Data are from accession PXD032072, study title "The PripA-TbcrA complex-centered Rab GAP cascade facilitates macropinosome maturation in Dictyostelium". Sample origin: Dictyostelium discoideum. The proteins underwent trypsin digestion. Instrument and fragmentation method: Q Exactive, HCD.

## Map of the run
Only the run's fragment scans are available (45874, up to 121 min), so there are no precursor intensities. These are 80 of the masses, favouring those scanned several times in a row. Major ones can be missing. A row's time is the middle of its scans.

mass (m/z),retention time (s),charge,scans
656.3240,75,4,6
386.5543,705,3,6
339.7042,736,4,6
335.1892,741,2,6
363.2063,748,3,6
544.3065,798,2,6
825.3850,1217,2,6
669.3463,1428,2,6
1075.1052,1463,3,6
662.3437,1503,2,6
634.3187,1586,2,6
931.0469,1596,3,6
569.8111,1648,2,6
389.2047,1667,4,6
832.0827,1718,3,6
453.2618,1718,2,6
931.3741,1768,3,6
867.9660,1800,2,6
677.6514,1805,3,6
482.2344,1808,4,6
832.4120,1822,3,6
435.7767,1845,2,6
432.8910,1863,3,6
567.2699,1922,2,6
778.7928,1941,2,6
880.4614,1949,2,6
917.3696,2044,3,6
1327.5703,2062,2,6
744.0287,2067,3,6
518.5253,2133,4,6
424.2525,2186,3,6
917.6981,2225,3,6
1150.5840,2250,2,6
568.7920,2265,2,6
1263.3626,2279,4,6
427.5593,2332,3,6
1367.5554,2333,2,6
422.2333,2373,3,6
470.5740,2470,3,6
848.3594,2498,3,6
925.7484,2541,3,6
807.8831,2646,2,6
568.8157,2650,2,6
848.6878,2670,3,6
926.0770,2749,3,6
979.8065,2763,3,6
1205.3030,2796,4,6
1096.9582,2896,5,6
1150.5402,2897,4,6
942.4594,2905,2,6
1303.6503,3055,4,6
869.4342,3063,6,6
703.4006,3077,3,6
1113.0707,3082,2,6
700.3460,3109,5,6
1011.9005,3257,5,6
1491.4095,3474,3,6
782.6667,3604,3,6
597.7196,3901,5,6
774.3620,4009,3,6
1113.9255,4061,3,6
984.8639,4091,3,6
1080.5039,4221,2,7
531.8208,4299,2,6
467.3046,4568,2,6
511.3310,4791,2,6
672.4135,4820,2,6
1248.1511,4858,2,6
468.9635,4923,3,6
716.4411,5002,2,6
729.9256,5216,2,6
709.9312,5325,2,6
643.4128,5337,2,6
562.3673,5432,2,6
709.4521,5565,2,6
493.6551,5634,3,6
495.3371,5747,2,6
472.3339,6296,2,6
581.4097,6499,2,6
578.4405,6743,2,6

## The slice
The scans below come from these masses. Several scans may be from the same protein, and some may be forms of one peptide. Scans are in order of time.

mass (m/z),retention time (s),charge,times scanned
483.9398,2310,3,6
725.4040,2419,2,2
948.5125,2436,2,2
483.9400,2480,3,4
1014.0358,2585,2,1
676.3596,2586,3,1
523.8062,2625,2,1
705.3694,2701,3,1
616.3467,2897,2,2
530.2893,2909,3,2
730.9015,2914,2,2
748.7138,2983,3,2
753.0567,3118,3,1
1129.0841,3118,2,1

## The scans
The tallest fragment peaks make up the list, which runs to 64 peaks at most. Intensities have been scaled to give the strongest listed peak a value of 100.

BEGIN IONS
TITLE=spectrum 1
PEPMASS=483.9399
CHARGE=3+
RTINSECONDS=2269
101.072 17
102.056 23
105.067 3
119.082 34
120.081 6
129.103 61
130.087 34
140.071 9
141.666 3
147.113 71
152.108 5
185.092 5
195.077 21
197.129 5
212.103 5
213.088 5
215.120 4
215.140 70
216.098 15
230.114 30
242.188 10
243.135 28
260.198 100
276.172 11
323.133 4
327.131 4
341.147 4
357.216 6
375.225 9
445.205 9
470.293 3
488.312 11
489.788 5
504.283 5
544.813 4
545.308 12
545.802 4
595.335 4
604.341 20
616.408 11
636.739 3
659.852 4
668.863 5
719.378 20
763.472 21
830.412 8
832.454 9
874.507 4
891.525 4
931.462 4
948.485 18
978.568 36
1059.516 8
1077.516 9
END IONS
Sequence: LETQSQFKLDIK
Probability: 99%
Competing matches: none in contention
Assigned peaks: 260.198 -> y2+ | 147.113 -> y1+ | 215.140 -> a2+ | 129.103 -> y1-H2O+ | 978.568 -> y8+ | 130.087 -> y1-NH3+ | 230.114 -> internal TQ | 243.135 -> b2+ | 102.056 -> imm E | 763.472 -> y6+ | 604.341 -> y10++ | 101.072 -> imm Q | 216.098 -> internal QS | 545.308 -> y9-NH3++ | 276.172 -> internal FK | 488.312 -> y4+ | 616.408 -> y5+ | 242.188 -> y2-H2O+ | 375.225 -> y3+ | 445.205 -> internal TQSQ | 120.081 -> imm F | 357.216 -> y3-H2O+ | 668.863 -> y11++ | 489.788 -> y8++ | 504.283 -> internal FKLD | 212.103 -> internal TQ-H2O | 659.852 -> y11-H2O++ | 544.813 -> y9-H2O++ | 891.525 -> y7+ | 595.335 -> y10-H2O++ | 874.507 -> y7-NH3+ | 470.293 -> y4-H2O+

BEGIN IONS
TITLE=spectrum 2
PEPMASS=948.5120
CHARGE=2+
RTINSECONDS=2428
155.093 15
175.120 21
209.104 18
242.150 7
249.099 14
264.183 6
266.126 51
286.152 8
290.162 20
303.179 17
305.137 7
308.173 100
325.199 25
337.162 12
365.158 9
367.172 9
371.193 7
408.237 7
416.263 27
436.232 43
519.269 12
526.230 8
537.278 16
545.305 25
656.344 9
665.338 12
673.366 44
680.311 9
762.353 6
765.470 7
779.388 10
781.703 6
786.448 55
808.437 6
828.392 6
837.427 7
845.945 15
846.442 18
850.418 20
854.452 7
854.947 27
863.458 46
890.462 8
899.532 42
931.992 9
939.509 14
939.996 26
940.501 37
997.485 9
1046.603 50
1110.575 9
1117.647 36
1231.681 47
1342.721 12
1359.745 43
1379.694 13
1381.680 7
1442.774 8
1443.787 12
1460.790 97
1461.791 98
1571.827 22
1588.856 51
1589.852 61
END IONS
Sequence: VAHQTQNAFLLQEIQR
Probability: 99%
Competing matches: none in contention
Assigned peaks: 308.173 -> b3+ | 1461.791 -> y12+ M+1 | 1460.790 -> y12+ | 1589.852 -> y13+ M+1 | 786.448 -> y6+ | 266.126 -> internal HQ | 1588.856 -> y13+ | 1046.603 -> y8+ | 1231.681 -> y10+ | 863.458 -> y14++ | 673.366 -> y5+ | 1359.745 -> y11+ | 436.232 -> b4+ | 899.532 -> y7+ | 940.501 -> prec-NH3++ M+1 | 1117.647 -> y9+ | 854.947 -> y14-NH3++ | 416.263 -> y3+ | 939.996 -> prec-NH3++ | 545.305 -> y4+ | 1571.827 -> y13-NH3+ | 175.120 -> y1+ | 850.418 -> b8+ | 290.162 -> b3-H2O+ | 209.104 -> internal AH | 303.179 -> y2+ | 537.278 -> b5+ | 939.509 -> prec-H2O++ | 1342.721 -> y11-NH3+ | 1443.787 -> y12-H2O+ M+1 | 519.269 -> b5-H2O+ | 337.162 -> internal AHQ | 665.338 -> b6+ | 779.388 -> b7+ | 656.344 -> y5-NH3+ | 1110.575 -> b10+ | 367.172 -> internal HQT | 997.485 -> b9+ | 286.152 -> y2-NH3+ | 1442.774 -> y12-H2O+ | 890.462 -> y15-NH3++ | 854.452 -> y14-H2O++ | 371.193 -> internal LQE | 408.237 -> a4+ | 242.150 -> internal LQ | 762.353 -> b7-NH3+

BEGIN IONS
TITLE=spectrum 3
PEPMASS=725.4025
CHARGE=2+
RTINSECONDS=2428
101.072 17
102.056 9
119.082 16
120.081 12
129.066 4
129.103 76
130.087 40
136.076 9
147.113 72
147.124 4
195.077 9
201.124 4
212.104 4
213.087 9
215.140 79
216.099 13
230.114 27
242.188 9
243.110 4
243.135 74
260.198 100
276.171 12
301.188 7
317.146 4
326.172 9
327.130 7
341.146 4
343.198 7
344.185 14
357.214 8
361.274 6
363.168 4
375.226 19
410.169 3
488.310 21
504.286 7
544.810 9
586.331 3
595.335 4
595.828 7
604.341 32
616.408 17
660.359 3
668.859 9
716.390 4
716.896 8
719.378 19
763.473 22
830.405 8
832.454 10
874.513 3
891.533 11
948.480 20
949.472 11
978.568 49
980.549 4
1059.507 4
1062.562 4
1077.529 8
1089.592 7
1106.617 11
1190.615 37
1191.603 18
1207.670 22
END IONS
The same neutral mass as scan 1, at another charge, but 3 min later. Shared peaks include scan 1's y3+, y4+, y5+, y6+, y7+, y8+, y10++ and y11++.
Sequence: LETQSQFKLDIK
Probability: 99%
Competing matches: none in contention
Assigned peaks: 260.198 -> y2+ | 215.140 -> a2+ | 129.103 -> y1-H2O+ | 243.135 -> b2+ | 147.113 -> y1+ | 978.568 -> y8+ | 130.087 -> y1-NH3+ | 1190.615 -> b10+ | 604.341 -> y10++ | 230.114 -> internal TQ | 1207.670 -> y10+ | 763.473 -> y6+ | 488.310 -> y4+ | 375.226 -> y3+ | 616.408 -> y5+ | 101.072 -> imm Q | 344.185 -> b3+ | 216.099 -> internal QS | 276.171 -> internal FK | 120.081 -> imm F | 891.533 -> y7+ | 1106.617 -> y9+ | 544.810 -> y9-H2O++ | 242.188 -> y2-H2O+ | 102.056 -> imm E | 668.859 -> y11++ | 326.172 -> b3-H2O+ | 357.214 -> y3-H2O+ | 716.896 -> prec-NH3++ | 595.828 -> y10-NH3++ | 504.286 -> internal FKLD | 1089.592 -> y9-NH3+ | 716.390 -> prec-H2O++ | 212.104 -> internal TQ-H2O | 363.168 -> internal SQF | 595.335 -> y10-H2O++ | 317.146 -> internal TQS | 874.513 -> y7-NH3+

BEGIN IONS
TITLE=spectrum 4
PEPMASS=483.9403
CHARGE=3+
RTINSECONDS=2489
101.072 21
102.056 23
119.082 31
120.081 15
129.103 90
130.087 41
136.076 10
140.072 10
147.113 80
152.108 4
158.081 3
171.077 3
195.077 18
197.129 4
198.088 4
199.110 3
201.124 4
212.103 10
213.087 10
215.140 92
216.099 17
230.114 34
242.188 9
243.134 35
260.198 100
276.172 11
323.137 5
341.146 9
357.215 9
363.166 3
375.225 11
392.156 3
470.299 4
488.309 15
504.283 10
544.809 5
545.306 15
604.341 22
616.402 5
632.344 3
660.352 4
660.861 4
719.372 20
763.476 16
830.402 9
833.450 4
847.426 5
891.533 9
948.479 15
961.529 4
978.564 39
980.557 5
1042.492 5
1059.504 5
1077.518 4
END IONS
Same precursor as scan 1, but 4 min later. Recurring here: that scan's y2+, y3+, y4+, y5+, y6+, y7+, y8+ and y10++.
Sequence: LETQSQFKLDIK
Probability: 99%
Competing matches: none in contention
Assigned peaks: 260.198 -> y2+ | 215.140 -> a2+ | 129.103 -> y1-H2O+ | 147.113 -> y1+ | 130.087 -> y1-NH3+ | 978.564 -> y8+ | 243.134 -> b2+ | 230.114 -> internal TQ | 102.056 -> imm E | 604.341 -> y10++ | 101.072 -> imm Q | 216.099 -> internal QS | 763.476 -> y6+ | 120.081 -> imm F | 545.306 -> y9-NH3++ | 488.309 -> y4+ | 375.225 -> y3+ | 276.172 -> internal FK | 504.283 -> internal FKLD | 212.103 -> internal TQ-H2O | 891.533 -> y7+ | 357.215 -> y3-H2O+ | 242.188 -> y2-H2O+ | 616.402 -> y5+ | 544.809 -> y9-H2O++ | 198.088 -> internal QS-H2O | 660.352 -> y11-NH3++ | 470.299 -> y4-H2O+ | 363.166 -> internal SQF

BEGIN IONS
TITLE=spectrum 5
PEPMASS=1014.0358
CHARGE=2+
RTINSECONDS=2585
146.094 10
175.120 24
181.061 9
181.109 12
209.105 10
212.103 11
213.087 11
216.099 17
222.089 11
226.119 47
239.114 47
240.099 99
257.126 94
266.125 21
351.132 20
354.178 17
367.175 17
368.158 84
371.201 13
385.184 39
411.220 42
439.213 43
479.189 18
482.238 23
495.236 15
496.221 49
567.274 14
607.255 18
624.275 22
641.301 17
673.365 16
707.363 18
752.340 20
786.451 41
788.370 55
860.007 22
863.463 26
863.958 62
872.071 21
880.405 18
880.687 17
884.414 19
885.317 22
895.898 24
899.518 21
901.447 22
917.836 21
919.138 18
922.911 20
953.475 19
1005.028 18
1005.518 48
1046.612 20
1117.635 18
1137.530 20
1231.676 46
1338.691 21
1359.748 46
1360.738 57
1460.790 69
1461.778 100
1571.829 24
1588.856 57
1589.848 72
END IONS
Against scan 2, this peptide measures about 131.05 Da heavier. Recurring here: scan 2's y6+, y8+, y9+, y10+, y11+, y12+, y13+ and y14++. Shifted by that mass: that scan's b3+ to 439.213 (b4+ here), b4+ to 567.274 (b5+ here).
Sequence: MVAHQTQNAFLLQEIQR
Probability: 99%
Competing matches: none in contention
Assigned peaks: 1589.848 -> y13+ M+1 | 1460.790 -> y12+ | 1588.856 -> y13+ | 1005.518 -> prec-NH3++ | 1359.748 -> y11+ | 1231.676 -> y10+ | 439.213 -> b4+ | 411.220 -> a4+ | 786.451 -> y6+ | 863.463 -> y14++ | 175.120 -> y1+ | 1571.829 -> y13-NH3+ | 482.238 -> b9-H2O++ | 1046.612 -> y8+ | 1117.635 -> y9+ | 1005.028 -> prec-H2O++ | 367.175 -> internal HQT | 673.365 -> y5+ | 495.236 -> internal HQTQ | 567.274 -> b5+

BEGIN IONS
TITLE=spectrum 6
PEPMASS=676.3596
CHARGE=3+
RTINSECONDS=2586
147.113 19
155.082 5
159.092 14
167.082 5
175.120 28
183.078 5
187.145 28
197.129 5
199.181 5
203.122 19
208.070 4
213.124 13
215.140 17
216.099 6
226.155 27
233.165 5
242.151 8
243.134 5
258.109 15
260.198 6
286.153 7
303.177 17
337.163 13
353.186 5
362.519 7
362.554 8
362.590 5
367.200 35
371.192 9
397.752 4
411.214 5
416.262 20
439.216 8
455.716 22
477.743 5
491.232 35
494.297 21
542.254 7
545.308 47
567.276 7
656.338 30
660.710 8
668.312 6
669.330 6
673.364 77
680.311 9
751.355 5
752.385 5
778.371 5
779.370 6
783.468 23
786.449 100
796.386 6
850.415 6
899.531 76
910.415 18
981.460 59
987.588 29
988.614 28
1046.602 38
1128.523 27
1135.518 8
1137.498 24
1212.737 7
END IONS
Same neutral mass as scan 5, in a different charge state and at about the same time. The peaks in common include that scan's b4+, b5+, y1+, y5+, y6+ and y8+.
Sequence: MVAHQTQNAFLLQEIQR
Probability: 99%
Competing matches: none in contention
Assigned peaks: 786.449 -> y6+ | 673.364 -> y5+ | 899.531 -> y7+ | 981.460 -> b9+ | 545.308 -> y4+ | 1046.602 -> y8+ | 491.232 -> b9++ | 656.338 -> y5-NH3+ | 175.120 -> y1+ | 1128.523 -> b10+ | 455.716 -> b8++ | 416.262 -> y3+ | 203.122 -> a2+ | 910.415 -> b8+ | 303.177 -> y2+ | 215.140 -> internal EI-CO | 258.109 -> internal QE | 337.163 -> internal AHQ | 371.192 -> internal LQE | 439.216 -> b4+ | 242.151 -> internal LQ | 567.276 -> b5+ | 286.153 -> y2-NH3+ | 796.386 -> b7+ | 669.330 -> b12-NH3++ | 668.312 -> b6+ | 778.371 -> b7-H2O+ | 243.134 -> internal EI

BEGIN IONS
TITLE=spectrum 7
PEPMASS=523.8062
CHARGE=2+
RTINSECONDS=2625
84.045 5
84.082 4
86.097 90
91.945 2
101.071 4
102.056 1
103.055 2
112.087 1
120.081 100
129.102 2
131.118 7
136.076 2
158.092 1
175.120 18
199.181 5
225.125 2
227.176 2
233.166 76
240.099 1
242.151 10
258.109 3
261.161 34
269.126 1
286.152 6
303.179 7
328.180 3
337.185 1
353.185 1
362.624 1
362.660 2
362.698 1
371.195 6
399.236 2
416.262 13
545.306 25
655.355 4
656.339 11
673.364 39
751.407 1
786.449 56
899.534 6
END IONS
Relative to scan 2, the neutral mass is about 849.41 Da lighter. Shared peaks include scan 2's y1+, y2+, y3+, y4+, y5+, y6+ and y7+. Shifted by that mass: scan 2's b10+ to 261.161 (b2+ here).
Sequence: FLLQEIQR
Probability: 99%
Competing matches: none in contention
Assigned peaks: 120.081 -> imm F | 86.097 -> imm L/I | 233.166 -> a2+ | 786.449 -> y6+ | 673.364 -> y5+ | 261.161 -> b2+ | 545.306 -> y4+ | 175.120 -> y1+ | 416.262 -> y3+ | 656.339 -> y5-NH3+ | 242.151 -> internal LQ | 303.179 -> y2+ | 371.195 -> internal LQE | 899.534 -> y7+ | 286.152 -> y2-NH3+ | 199.181 -> internal LL-CO | 84.045 -> imm E-H2O | 655.355 -> y5-H2O+ | 101.071 -> imm Q | 258.109 -> internal QE | 328.180 -> y5-H2O++ | 227.176 -> internal LL | 399.236 -> y3-NH3+ | 102.056 -> imm E | 240.099 -> internal QE-H2O | 158.092 -> y1-NH3+ | 353.185 -> internal LQE-H2O | 112.087 -> imm R-NH3 | 337.185 -> y5++

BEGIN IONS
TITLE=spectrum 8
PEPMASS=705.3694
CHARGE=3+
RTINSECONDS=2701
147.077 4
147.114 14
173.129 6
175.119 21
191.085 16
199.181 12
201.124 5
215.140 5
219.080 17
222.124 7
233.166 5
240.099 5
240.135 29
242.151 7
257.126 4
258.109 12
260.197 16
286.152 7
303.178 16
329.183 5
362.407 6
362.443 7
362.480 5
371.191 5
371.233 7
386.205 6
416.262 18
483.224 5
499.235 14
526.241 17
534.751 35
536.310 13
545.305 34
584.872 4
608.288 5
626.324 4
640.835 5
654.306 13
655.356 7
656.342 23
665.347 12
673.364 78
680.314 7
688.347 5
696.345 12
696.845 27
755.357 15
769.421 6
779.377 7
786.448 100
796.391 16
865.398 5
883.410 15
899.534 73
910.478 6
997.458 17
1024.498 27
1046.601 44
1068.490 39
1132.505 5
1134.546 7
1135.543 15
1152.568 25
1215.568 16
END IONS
Against scan 5, the neutral mass is about 87.03 Da heavier. Recurring here: scan 5's y1+, y5+, y6+ and y8+. Shifted by that mass: scan 5's b4+ to 526.241 (b5+ here), b5+ to 654.306 (b6+ here).
Sequence: SMVAHQTQNAFLLQEIQR
Probability: 99%
Competing matches: none in contention
Assigned peaks: 786.448 -> y6+ | 673.364 -> y5+ | 899.534 -> y7+ | 1046.601 -> y8+ | 1068.490 -> b10+ | 534.751 -> b10++ | 545.305 -> y4+ | 656.342 -> y5-NH3+ | 175.119 -> y1+ | 416.262 -> y3+ | 526.241 -> b5+ | 997.458 -> b9+ | 219.080 -> b2+ | 191.085 -> a2+ | 303.178 -> y2+ | 1215.568 -> b11+ | 883.410 -> b8+ | 755.357 -> b7+ | 499.235 -> b9++ | 654.306 -> b6+ | 258.109 -> internal QE | 286.152 -> y2-NH3+ | 655.356 -> y5-H2O+ | 242.151 -> internal LQ | 769.421 -> y6-NH3+ | 240.099 -> internal QE-H2O | 371.191 -> internal LQE | 865.398 -> b8-H2O+ | 608.288 -> b11++

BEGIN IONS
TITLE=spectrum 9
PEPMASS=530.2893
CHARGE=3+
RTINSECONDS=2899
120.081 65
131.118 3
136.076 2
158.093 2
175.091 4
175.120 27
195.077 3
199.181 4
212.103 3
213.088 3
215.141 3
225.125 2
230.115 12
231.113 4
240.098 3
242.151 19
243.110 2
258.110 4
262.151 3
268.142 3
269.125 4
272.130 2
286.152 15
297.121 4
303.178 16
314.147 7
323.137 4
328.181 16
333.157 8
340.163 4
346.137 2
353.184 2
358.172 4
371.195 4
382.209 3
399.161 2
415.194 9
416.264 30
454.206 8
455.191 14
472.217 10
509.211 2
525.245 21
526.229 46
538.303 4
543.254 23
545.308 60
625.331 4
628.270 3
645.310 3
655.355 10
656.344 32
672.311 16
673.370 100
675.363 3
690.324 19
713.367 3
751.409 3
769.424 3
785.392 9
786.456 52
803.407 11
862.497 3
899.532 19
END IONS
Relative to scan 2, this peptide measures about 307.16 Da lighter. Shared peaks include that scan's y1+, y2+, y3+, y4+, y5+, y6+ and y7+. Shifted by that mass: scan 2's b5+ to 230.115 (b2+ here), b6+ to 358.172 (b3+ here), b7+ to 472.217 (b4+ here), b8+ to 543.254 (b5+ here), b9+ to 690.324 (b6+ here).
Sequence: QTQNAFLLQEIQR
Probability: 99%
Competing matches: none in contention
Assigned peaks: 673.370 -> y5+ | 120.081 -> imm F | 545.308 -> y4+ | 786.456 -> y6+ | 526.229 -> b5-NH3+ | 656.344 -> y5-NH3+ | 416.264 -> y3+ | 175.120 -> y1+ | 543.254 -> b5+ | 525.245 -> b5-H2O+ | 242.151 -> internal LQ | 899.532 -> y7+ | 690.324 -> b6+ | 303.178 -> y2+ | 672.311 -> b6-H2O+ | 328.181 -> y5-H2O++ | 286.152 -> y2-NH3+ | 455.191 -> b4-NH3+ | 230.115 -> b2+ | 803.407 -> b7+ | 472.217 -> b4+ | 655.355 -> y5-H2O+ | 785.392 -> b7-H2O+ | 415.194 -> internal TQNA | 333.157 -> internal NAF | 454.206 -> b4-H2O+ | 314.147 -> internal QNA | 358.172 -> b3+ | 371.195 -> internal LQE | 258.110 -> internal QE | 340.163 -> b3-H2O+ | 213.088 -> b2-NH3+ | 212.103 -> b2-H2O+ | 769.424 -> y6-NH3+ | 240.098 -> internal QE-H2O | 353.184 -> internal LQE-H2O | 158.093 -> y1-NH3+ | 243.110 -> internal QN

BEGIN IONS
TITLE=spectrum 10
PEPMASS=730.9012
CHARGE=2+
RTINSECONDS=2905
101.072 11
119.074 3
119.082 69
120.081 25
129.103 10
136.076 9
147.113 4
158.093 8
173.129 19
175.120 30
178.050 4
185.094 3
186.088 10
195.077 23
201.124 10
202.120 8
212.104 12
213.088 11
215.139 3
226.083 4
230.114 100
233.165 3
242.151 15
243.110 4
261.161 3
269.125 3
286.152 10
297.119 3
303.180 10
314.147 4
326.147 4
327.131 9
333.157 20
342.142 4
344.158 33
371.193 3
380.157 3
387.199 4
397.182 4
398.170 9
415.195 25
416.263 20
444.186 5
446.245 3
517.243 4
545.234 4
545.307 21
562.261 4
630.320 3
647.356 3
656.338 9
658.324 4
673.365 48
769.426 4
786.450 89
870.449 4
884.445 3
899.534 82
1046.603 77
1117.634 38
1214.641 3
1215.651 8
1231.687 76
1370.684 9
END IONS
Against scan 9, this peptide measures about 128.06 Da lighter. Recurring here: that scan's y1+, y2+, y3+, y4+, y5+, y6+ and y7+. Moved by the same mass: that scan's b3+ to 230.114 (b2+ here), b4+ to 344.158 (b3+ here), b5+ to 415.195 (b4+ here), b6+ to 562.261 (b5+ here).
Sequence: TQNAFLLQEIQR
Probability: 99%
Competing matches: none in contention
Assigned peaks: 230.114 -> b2+ | 786.450 -> y6+ | 899.534 -> y7+ | 1046.603 -> y8+ | 1231.687 -> y10+ | 673.365 -> y5+ | 1117.634 -> y9+ | 344.158 -> b3+ | 175.120 -> y1+ | 415.195 -> b4+ | 120.081 -> imm F | 545.307 -> y4+ | 333.157 -> internal NAF | 416.263 -> y3+ | 242.151 -> internal LQ | 212.104 -> b2-H2O+ | 101.072 -> imm Q | 213.088 -> b2-NH3+ | 186.088 -> internal NA | 286.152 -> y2-NH3+ | 303.180 -> y2+ | 656.338 -> y5-NH3+ | 327.131 -> b3-NH3+ | 398.170 -> b4-NH3+ | 202.120 -> a2+ | 158.093 -> y1-NH3+ | 314.147 -> internal QNA | 562.261 -> b5+ | 545.234 -> b5-NH3+ | 397.182 -> b4-H2O+ | 243.110 -> internal QN | 326.147 -> b3-H2O+ | 769.426 -> y6-NH3+ | 387.199 -> a4+ | 658.324 -> b6-NH3+ | 371.193 -> internal LQE | 233.165 -> internal FL-CO | 261.161 -> internal FL

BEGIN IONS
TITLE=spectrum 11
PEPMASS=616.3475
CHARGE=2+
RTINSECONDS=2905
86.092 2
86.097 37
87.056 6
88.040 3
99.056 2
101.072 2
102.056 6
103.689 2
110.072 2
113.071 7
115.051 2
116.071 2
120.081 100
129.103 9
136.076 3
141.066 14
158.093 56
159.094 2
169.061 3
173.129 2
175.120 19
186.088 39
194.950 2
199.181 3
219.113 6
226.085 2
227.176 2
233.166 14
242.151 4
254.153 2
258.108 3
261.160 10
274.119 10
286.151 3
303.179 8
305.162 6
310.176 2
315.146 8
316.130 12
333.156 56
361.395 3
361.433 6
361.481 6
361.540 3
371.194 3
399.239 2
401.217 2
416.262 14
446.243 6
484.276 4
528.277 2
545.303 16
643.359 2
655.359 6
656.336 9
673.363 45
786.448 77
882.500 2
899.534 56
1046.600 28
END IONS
Against scan 7, this peptide measures about 185.08 Da heavier. Recurring here: that scan's y1+, y2+, y3+, y4+, y5+, y6+ and y7+. Moved by the same mass: that scan's b2+ to 446.243 (b4+ here).
Sequence: NAFLLQEIQR
Probability: 99%
Competing matches: none in contention
Assigned peaks: 120.081 -> imm F | 786.448 -> y6+ | 899.534 -> y7+ | 158.093 -> a2+ | 333.156 -> b3+ | 673.363 -> y5+ | 186.088 -> b2+ | 86.097 -> imm L/I | 1046.600 -> y8+ | 175.120 -> y1+ | 545.303 -> y4+ | 233.166 -> internal FL-CO | 416.262 -> y3+ | 316.130 -> b3-NH3+ | 261.160 -> internal FL | 656.336 -> y5-NH3+ | 315.146 -> b3-H2O+ | 303.179 -> y2+ | 102.056 -> imm E | 87.056 -> a1+ | 655.359 -> y5-H2O+ | 305.162 -> a3+ | 446.243 -> b4+ | 219.113 -> internal AF | 242.151 -> internal LQ | 484.276 -> internal LLQE | 371.194 -> internal LQE | 258.108 -> internal QE | 169.061 -> b2-NH3+ | 286.151 -> y2-NH3+ | 199.181 -> internal LL-CO | 101.072 -> imm Q | 882.500 -> y7-NH3+ | 528.277 -> y4-NH3+ | 399.239 -> y3-NH3+ | 227.176 -> internal LL

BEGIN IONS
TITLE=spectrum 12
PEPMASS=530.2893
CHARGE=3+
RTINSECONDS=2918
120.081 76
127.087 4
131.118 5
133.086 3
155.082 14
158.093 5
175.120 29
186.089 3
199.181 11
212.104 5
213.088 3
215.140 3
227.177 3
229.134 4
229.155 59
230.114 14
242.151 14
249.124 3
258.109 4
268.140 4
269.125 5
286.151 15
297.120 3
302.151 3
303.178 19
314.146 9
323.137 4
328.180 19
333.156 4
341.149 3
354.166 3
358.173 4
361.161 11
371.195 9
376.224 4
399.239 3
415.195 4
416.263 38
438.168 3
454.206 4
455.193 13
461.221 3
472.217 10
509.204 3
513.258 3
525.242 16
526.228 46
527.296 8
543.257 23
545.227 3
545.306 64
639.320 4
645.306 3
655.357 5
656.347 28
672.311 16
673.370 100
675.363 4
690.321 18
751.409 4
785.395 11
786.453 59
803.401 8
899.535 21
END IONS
Same precursor as scan 9 and at about the same time. Shared peaks include scan 9's b7+, y1+, y2+, y3+, y4+, y5+, y6+ and y7+.
Sequence: QTQNAFLLQEIQR
Probability: 99%
Competing matches: none in contention
Assigned peaks: 673.370 -> y5+ | 120.081 -> imm F | 545.306 -> y4+ | 786.453 -> y6+ | 526.228 -> b5-NH3+ | 416.263 -> y3+ | 175.120 -> y1+ | 543.257 -> b5+ | 899.535 -> y7+ | 328.180 -> y5-H2O++ | 303.178 -> y2+ | 690.321 -> b6+ | 525.242 -> b5-H2O+ | 672.311 -> b6-H2O+ | 286.151 -> y2-NH3+ | 230.114 -> b2+ | 242.151 -> internal LQ | 455.193 -> b4-NH3+ | 199.181 -> internal LL-CO | 785.395 -> b7-H2O+ | 472.217 -> b4+ | 371.195 -> internal LQE | 314.146 -> internal QNA | 803.401 -> b7+ | 527.296 -> y4-H2O+ | 158.093 -> y1-NH3+ | 212.104 -> b2-H2O+ | 655.357 -> y5-H2O+ | 358.173 -> b3+ | 258.109 -> internal QE | 333.156 -> internal NAF | 415.195 -> internal TQNA | 454.206 -> b4-H2O+ | 186.089 -> internal NA | 341.149 -> b3-NH3+ | 399.239 -> y3-NH3+ | 213.088 -> b2-NH3+ | 227.177 -> internal LL

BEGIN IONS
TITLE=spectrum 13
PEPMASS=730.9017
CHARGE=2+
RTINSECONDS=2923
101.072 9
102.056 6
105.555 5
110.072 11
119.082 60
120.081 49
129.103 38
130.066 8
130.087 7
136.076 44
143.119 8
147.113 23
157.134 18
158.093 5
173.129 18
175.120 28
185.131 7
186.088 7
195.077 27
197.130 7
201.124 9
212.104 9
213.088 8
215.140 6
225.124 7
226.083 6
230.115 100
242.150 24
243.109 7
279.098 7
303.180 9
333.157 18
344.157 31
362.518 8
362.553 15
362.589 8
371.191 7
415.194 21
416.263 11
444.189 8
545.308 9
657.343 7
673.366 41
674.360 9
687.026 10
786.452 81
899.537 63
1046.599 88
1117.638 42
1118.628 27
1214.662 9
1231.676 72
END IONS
The same precursor as scan 10 and at about the same time. Recurring here: scan 10's y3+, y4+, y5+, y6+, y7+, y8+, y9+ and y10+.
Sequence: TQNAFLLQEIQR
Probability: 99%
Competing matches: none in contention
Assigned peaks: 230.115 -> b2+ | 1046.599 -> y8+ | 786.452 -> y6+ | 1231.676 -> y10+ | 899.537 -> y7+ | 120.081 -> imm F | 1117.638 -> y9+ | 673.366 -> y5+ | 344.157 -> b3+ | 175.120 -> y1+ | 242.150 -> internal LQ | 415.194 -> b4+ | 333.157 -> internal NAF | 416.263 -> y3+ | 1214.662 -> y10-NH3+ | 212.104 -> b2-H2O+ | 101.072 -> imm Q | 545.308 -> y4+ | 303.180 -> y2+ | 213.088 -> b2-NH3+ | 371.191 -> internal LQE | 186.088 -> internal NA | 657.343 -> b6-H2O+ | 243.109 -> internal QN | 102.056 -> imm E | 158.093 -> y1-NH3+

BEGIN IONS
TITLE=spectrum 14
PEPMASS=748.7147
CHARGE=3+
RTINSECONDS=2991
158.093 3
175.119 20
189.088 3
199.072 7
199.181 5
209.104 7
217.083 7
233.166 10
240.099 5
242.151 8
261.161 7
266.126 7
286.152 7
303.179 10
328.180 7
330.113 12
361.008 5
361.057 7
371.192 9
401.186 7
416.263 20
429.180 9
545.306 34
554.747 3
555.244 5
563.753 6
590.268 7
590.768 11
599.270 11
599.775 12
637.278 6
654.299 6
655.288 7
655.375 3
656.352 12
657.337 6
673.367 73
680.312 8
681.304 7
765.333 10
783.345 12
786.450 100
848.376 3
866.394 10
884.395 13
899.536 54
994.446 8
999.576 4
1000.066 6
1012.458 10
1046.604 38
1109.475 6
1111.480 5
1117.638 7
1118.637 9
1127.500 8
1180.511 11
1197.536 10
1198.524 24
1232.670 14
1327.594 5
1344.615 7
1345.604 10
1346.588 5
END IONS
Against scan 8, this peptide measures about 130.04 Da heavier. Recurring here: that scan's y1+, y2+, y3+, y4+, y5+, y6+, y7+ and y8+. Moved by the same mass: scan 8's b10+ to 1198.524 (b11+ here), b11+ to 1345.604 (b12+ here).
Sequence: ESMVAHQTQN(+0.98)AFLLQEIQR
Probability: 90%
Competing matches: none in contention
Assigned peaks: 786.450 -> y6+ | 673.367 -> y5+ | 899.536 -> y7+ | 1046.604 -> y8+ | 545.306 -> y4+ | 1198.524 -> b11+ | 416.263 -> y3+ | 175.119 -> y1+ | 1232.670 -> y10+ | 884.395 -> b8+ | 330.113 -> b3-H2O+ | 783.345 -> b7+ | 1180.511 -> b11-H2O+ | 303.179 -> y2+ | 233.166 -> internal FL-CO | 1345.604 -> b12+ | 765.333 -> b7-H2O+ | 866.394 -> b8-H2O+ | 1012.458 -> b9+ | 429.180 -> b4-H2O+ | 1118.637 -> y9+ M+1 | 371.192 -> internal LQE | 994.446 -> b9-H2O+ | 242.151 -> internal LQ | 261.161 -> internal FL | 286.152 -> y2-NH3+ | 655.288 -> b6+ | 199.072 -> b2-H2O+ | 328.180 -> y5-H2O++ | 1117.638 -> y9+ | 266.126 -> internal HQ | 209.104 -> internal AH | 217.083 -> b2+ | 1109.475 -> b10-H2O+ | 637.278 -> b6-H2O+ | 555.244 -> b10-H2O++ | 158.093 -> y1-NH3+ | 189.088 -> a2+

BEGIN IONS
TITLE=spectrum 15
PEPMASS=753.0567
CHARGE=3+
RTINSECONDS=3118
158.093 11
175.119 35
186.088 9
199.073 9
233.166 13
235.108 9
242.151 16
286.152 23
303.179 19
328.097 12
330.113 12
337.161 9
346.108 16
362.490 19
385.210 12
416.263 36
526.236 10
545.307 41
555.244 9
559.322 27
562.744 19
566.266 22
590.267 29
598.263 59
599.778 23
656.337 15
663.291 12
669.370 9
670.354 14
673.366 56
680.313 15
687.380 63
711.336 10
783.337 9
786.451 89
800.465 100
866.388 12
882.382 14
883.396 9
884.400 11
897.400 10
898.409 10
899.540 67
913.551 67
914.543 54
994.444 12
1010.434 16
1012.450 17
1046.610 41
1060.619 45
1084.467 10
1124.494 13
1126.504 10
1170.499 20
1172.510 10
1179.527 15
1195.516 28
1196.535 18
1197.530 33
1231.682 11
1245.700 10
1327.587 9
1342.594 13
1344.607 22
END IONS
Compared with scan 14, this peptide measures about 13.03 Da heavier. The peaks in common include scan 14's b8+, b9+, y1+, y2+ and y3+. Moved by the same mass: that scan's y10+ to 1245.700.
Sequence: ESMVAHQTQNAFLLQE(+14.02)IQR
Probability: 85%
Competing matches: none in contention
Assigned peaks: 800.465 -> y6+ | 913.551 -> y7+ | 687.380 -> y5+ | 1060.619 -> y8+ | 416.263 -> y3+ | 175.119 -> y1+ | 1197.530 -> b11+ | 590.267 -> b11-H2O++ | 559.322 -> y4+ | 286.152 -> y2-NH3+ | 1344.607 -> b12+ | 303.179 -> y2+ | 1012.450 -> b9+ | 242.151 -> internal LQ | 1179.527 -> b11-H2O+ | 670.354 -> y5-NH3+ | 994.444 -> b9-H2O+ | 330.113 -> b3-H2O+ | 385.210 -> internal LQE(+14.02) | 866.388 -> b8-H2O+ | 884.400 -> b8+ | 158.093 -> y1-NH3+ | 1126.504 -> b10+ | 1245.700 -> y10+ | 669.370 -> y5-H2O+ | 1327.587 -> b12-NH3+ | 555.244 -> b10-NH3++ | 199.073 -> b2-H2O+ | 337.161 -> internal AHQ | 186.088 -> internal NA

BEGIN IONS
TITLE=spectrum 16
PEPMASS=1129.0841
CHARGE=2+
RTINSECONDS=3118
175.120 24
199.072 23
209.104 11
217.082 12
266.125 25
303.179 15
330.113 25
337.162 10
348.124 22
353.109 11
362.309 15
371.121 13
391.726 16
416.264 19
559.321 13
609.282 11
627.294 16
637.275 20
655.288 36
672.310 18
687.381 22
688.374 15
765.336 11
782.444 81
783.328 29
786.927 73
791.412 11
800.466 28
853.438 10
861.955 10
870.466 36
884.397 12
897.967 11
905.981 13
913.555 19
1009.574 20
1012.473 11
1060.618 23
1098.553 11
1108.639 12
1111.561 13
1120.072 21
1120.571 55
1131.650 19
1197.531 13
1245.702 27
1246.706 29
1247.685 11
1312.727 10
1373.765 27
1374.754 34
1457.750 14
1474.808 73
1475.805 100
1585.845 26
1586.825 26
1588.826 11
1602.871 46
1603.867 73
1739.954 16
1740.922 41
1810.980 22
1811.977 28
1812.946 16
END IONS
Same neutral mass as scan 15, in a different charge state and at about the same time. Recurring here: scan 15's y2+, y3+, y4+, y5+, y6+, y7+, y8+ and y10+.
Sequence: ESMVAHQTQNAFLLQE(+14.02)IQR
Probability: 90%
Competing matches: none in contention
Assigned peaks: 1475.805 -> y12+ M+1 | 1603.867 -> y13+ M+1 | 1474.808 -> y12+ | 1120.571 -> prec-NH3++ | 1602.871 -> y13+ | 655.288 -> b6+ | 870.466 -> y14++ | 1246.706 -> y10+ M+1 | 1811.977 -> y15+ M+1 | 800.466 -> y6+ | 1373.765 -> y11+ | 1245.702 -> y10+ | 1585.845 -> y13-NH3+ | 330.113 -> b3-H2O+ | 266.125 -> internal HQ | 175.120 -> y1+ | 1060.618 -> y8+ | 199.072 -> b2-H2O+ | 1810.980 -> y15+ | 348.124 -> b3+ | 687.381 -> y5+ | 1120.072 -> prec-H2O++ | 637.275 -> b6-H2O+ | 1131.650 -> y9+ | 913.555 -> y7+ | 416.264 -> y3+ | 627.294 -> a6+ | 303.179 -> y2+ | 905.981 -> y15++ | 1197.531 -> b11+ | 559.321 -> y4+ | 884.397 -> b8+ | 217.082 -> b2+ | 765.336 -> b7-H2O+ | 209.104 -> internal AH | 861.955 -> y14-NH3++ | 337.162 -> internal AHQ

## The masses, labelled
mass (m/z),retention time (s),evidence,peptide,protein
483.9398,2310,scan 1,LETQSQFKLDIK,DDB_G0275795
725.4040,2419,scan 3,LETQSQFKLDIK,DDB_G0275795
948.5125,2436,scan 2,VAHQTQNAFLLQEIQR,DDB_G0275795
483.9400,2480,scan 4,LETQSQFKLDIK,DDB_G0275795
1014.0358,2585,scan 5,MVAHQTQNAFLLQEIQR,DDB_G0275795
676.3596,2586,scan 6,MVAHQTQNAFLLQEIQR,DDB_G0275795
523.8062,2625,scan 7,FLLQEIQR,DDB_G0275795
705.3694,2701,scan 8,SMVAHQTQNAFLLQEIQR,DDB_G0275795
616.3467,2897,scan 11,NAFLLQEIQR,DDB_G0275795
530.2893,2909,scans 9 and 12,QTQNAFLLQEIQR,DDB_G0275795
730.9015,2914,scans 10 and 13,TQNAFLLQEIQR,DDB_G0275795
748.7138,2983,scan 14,ESMVAHQTQN(+0.98)AFLLQEIQR,DDB_G0275795
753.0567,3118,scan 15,ESMVAHQTQNAFLLQE(+14.02)IQR,DDB_G0275795
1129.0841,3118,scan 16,ESMVAHQTQNAFLLQE(+14.02)IQR,DDB_G0275795

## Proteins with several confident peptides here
- Scans 1, 2, 3, 4, 5, 6, 7, 8, 9, 10, 11, 12, 13, 14, 15 and 16: 9 peptides of PH domain-containing protein DDB_G0275795 (DDB_G0275795, Q1ZXL0). These scans cover residues 679-709 of its 808 residues.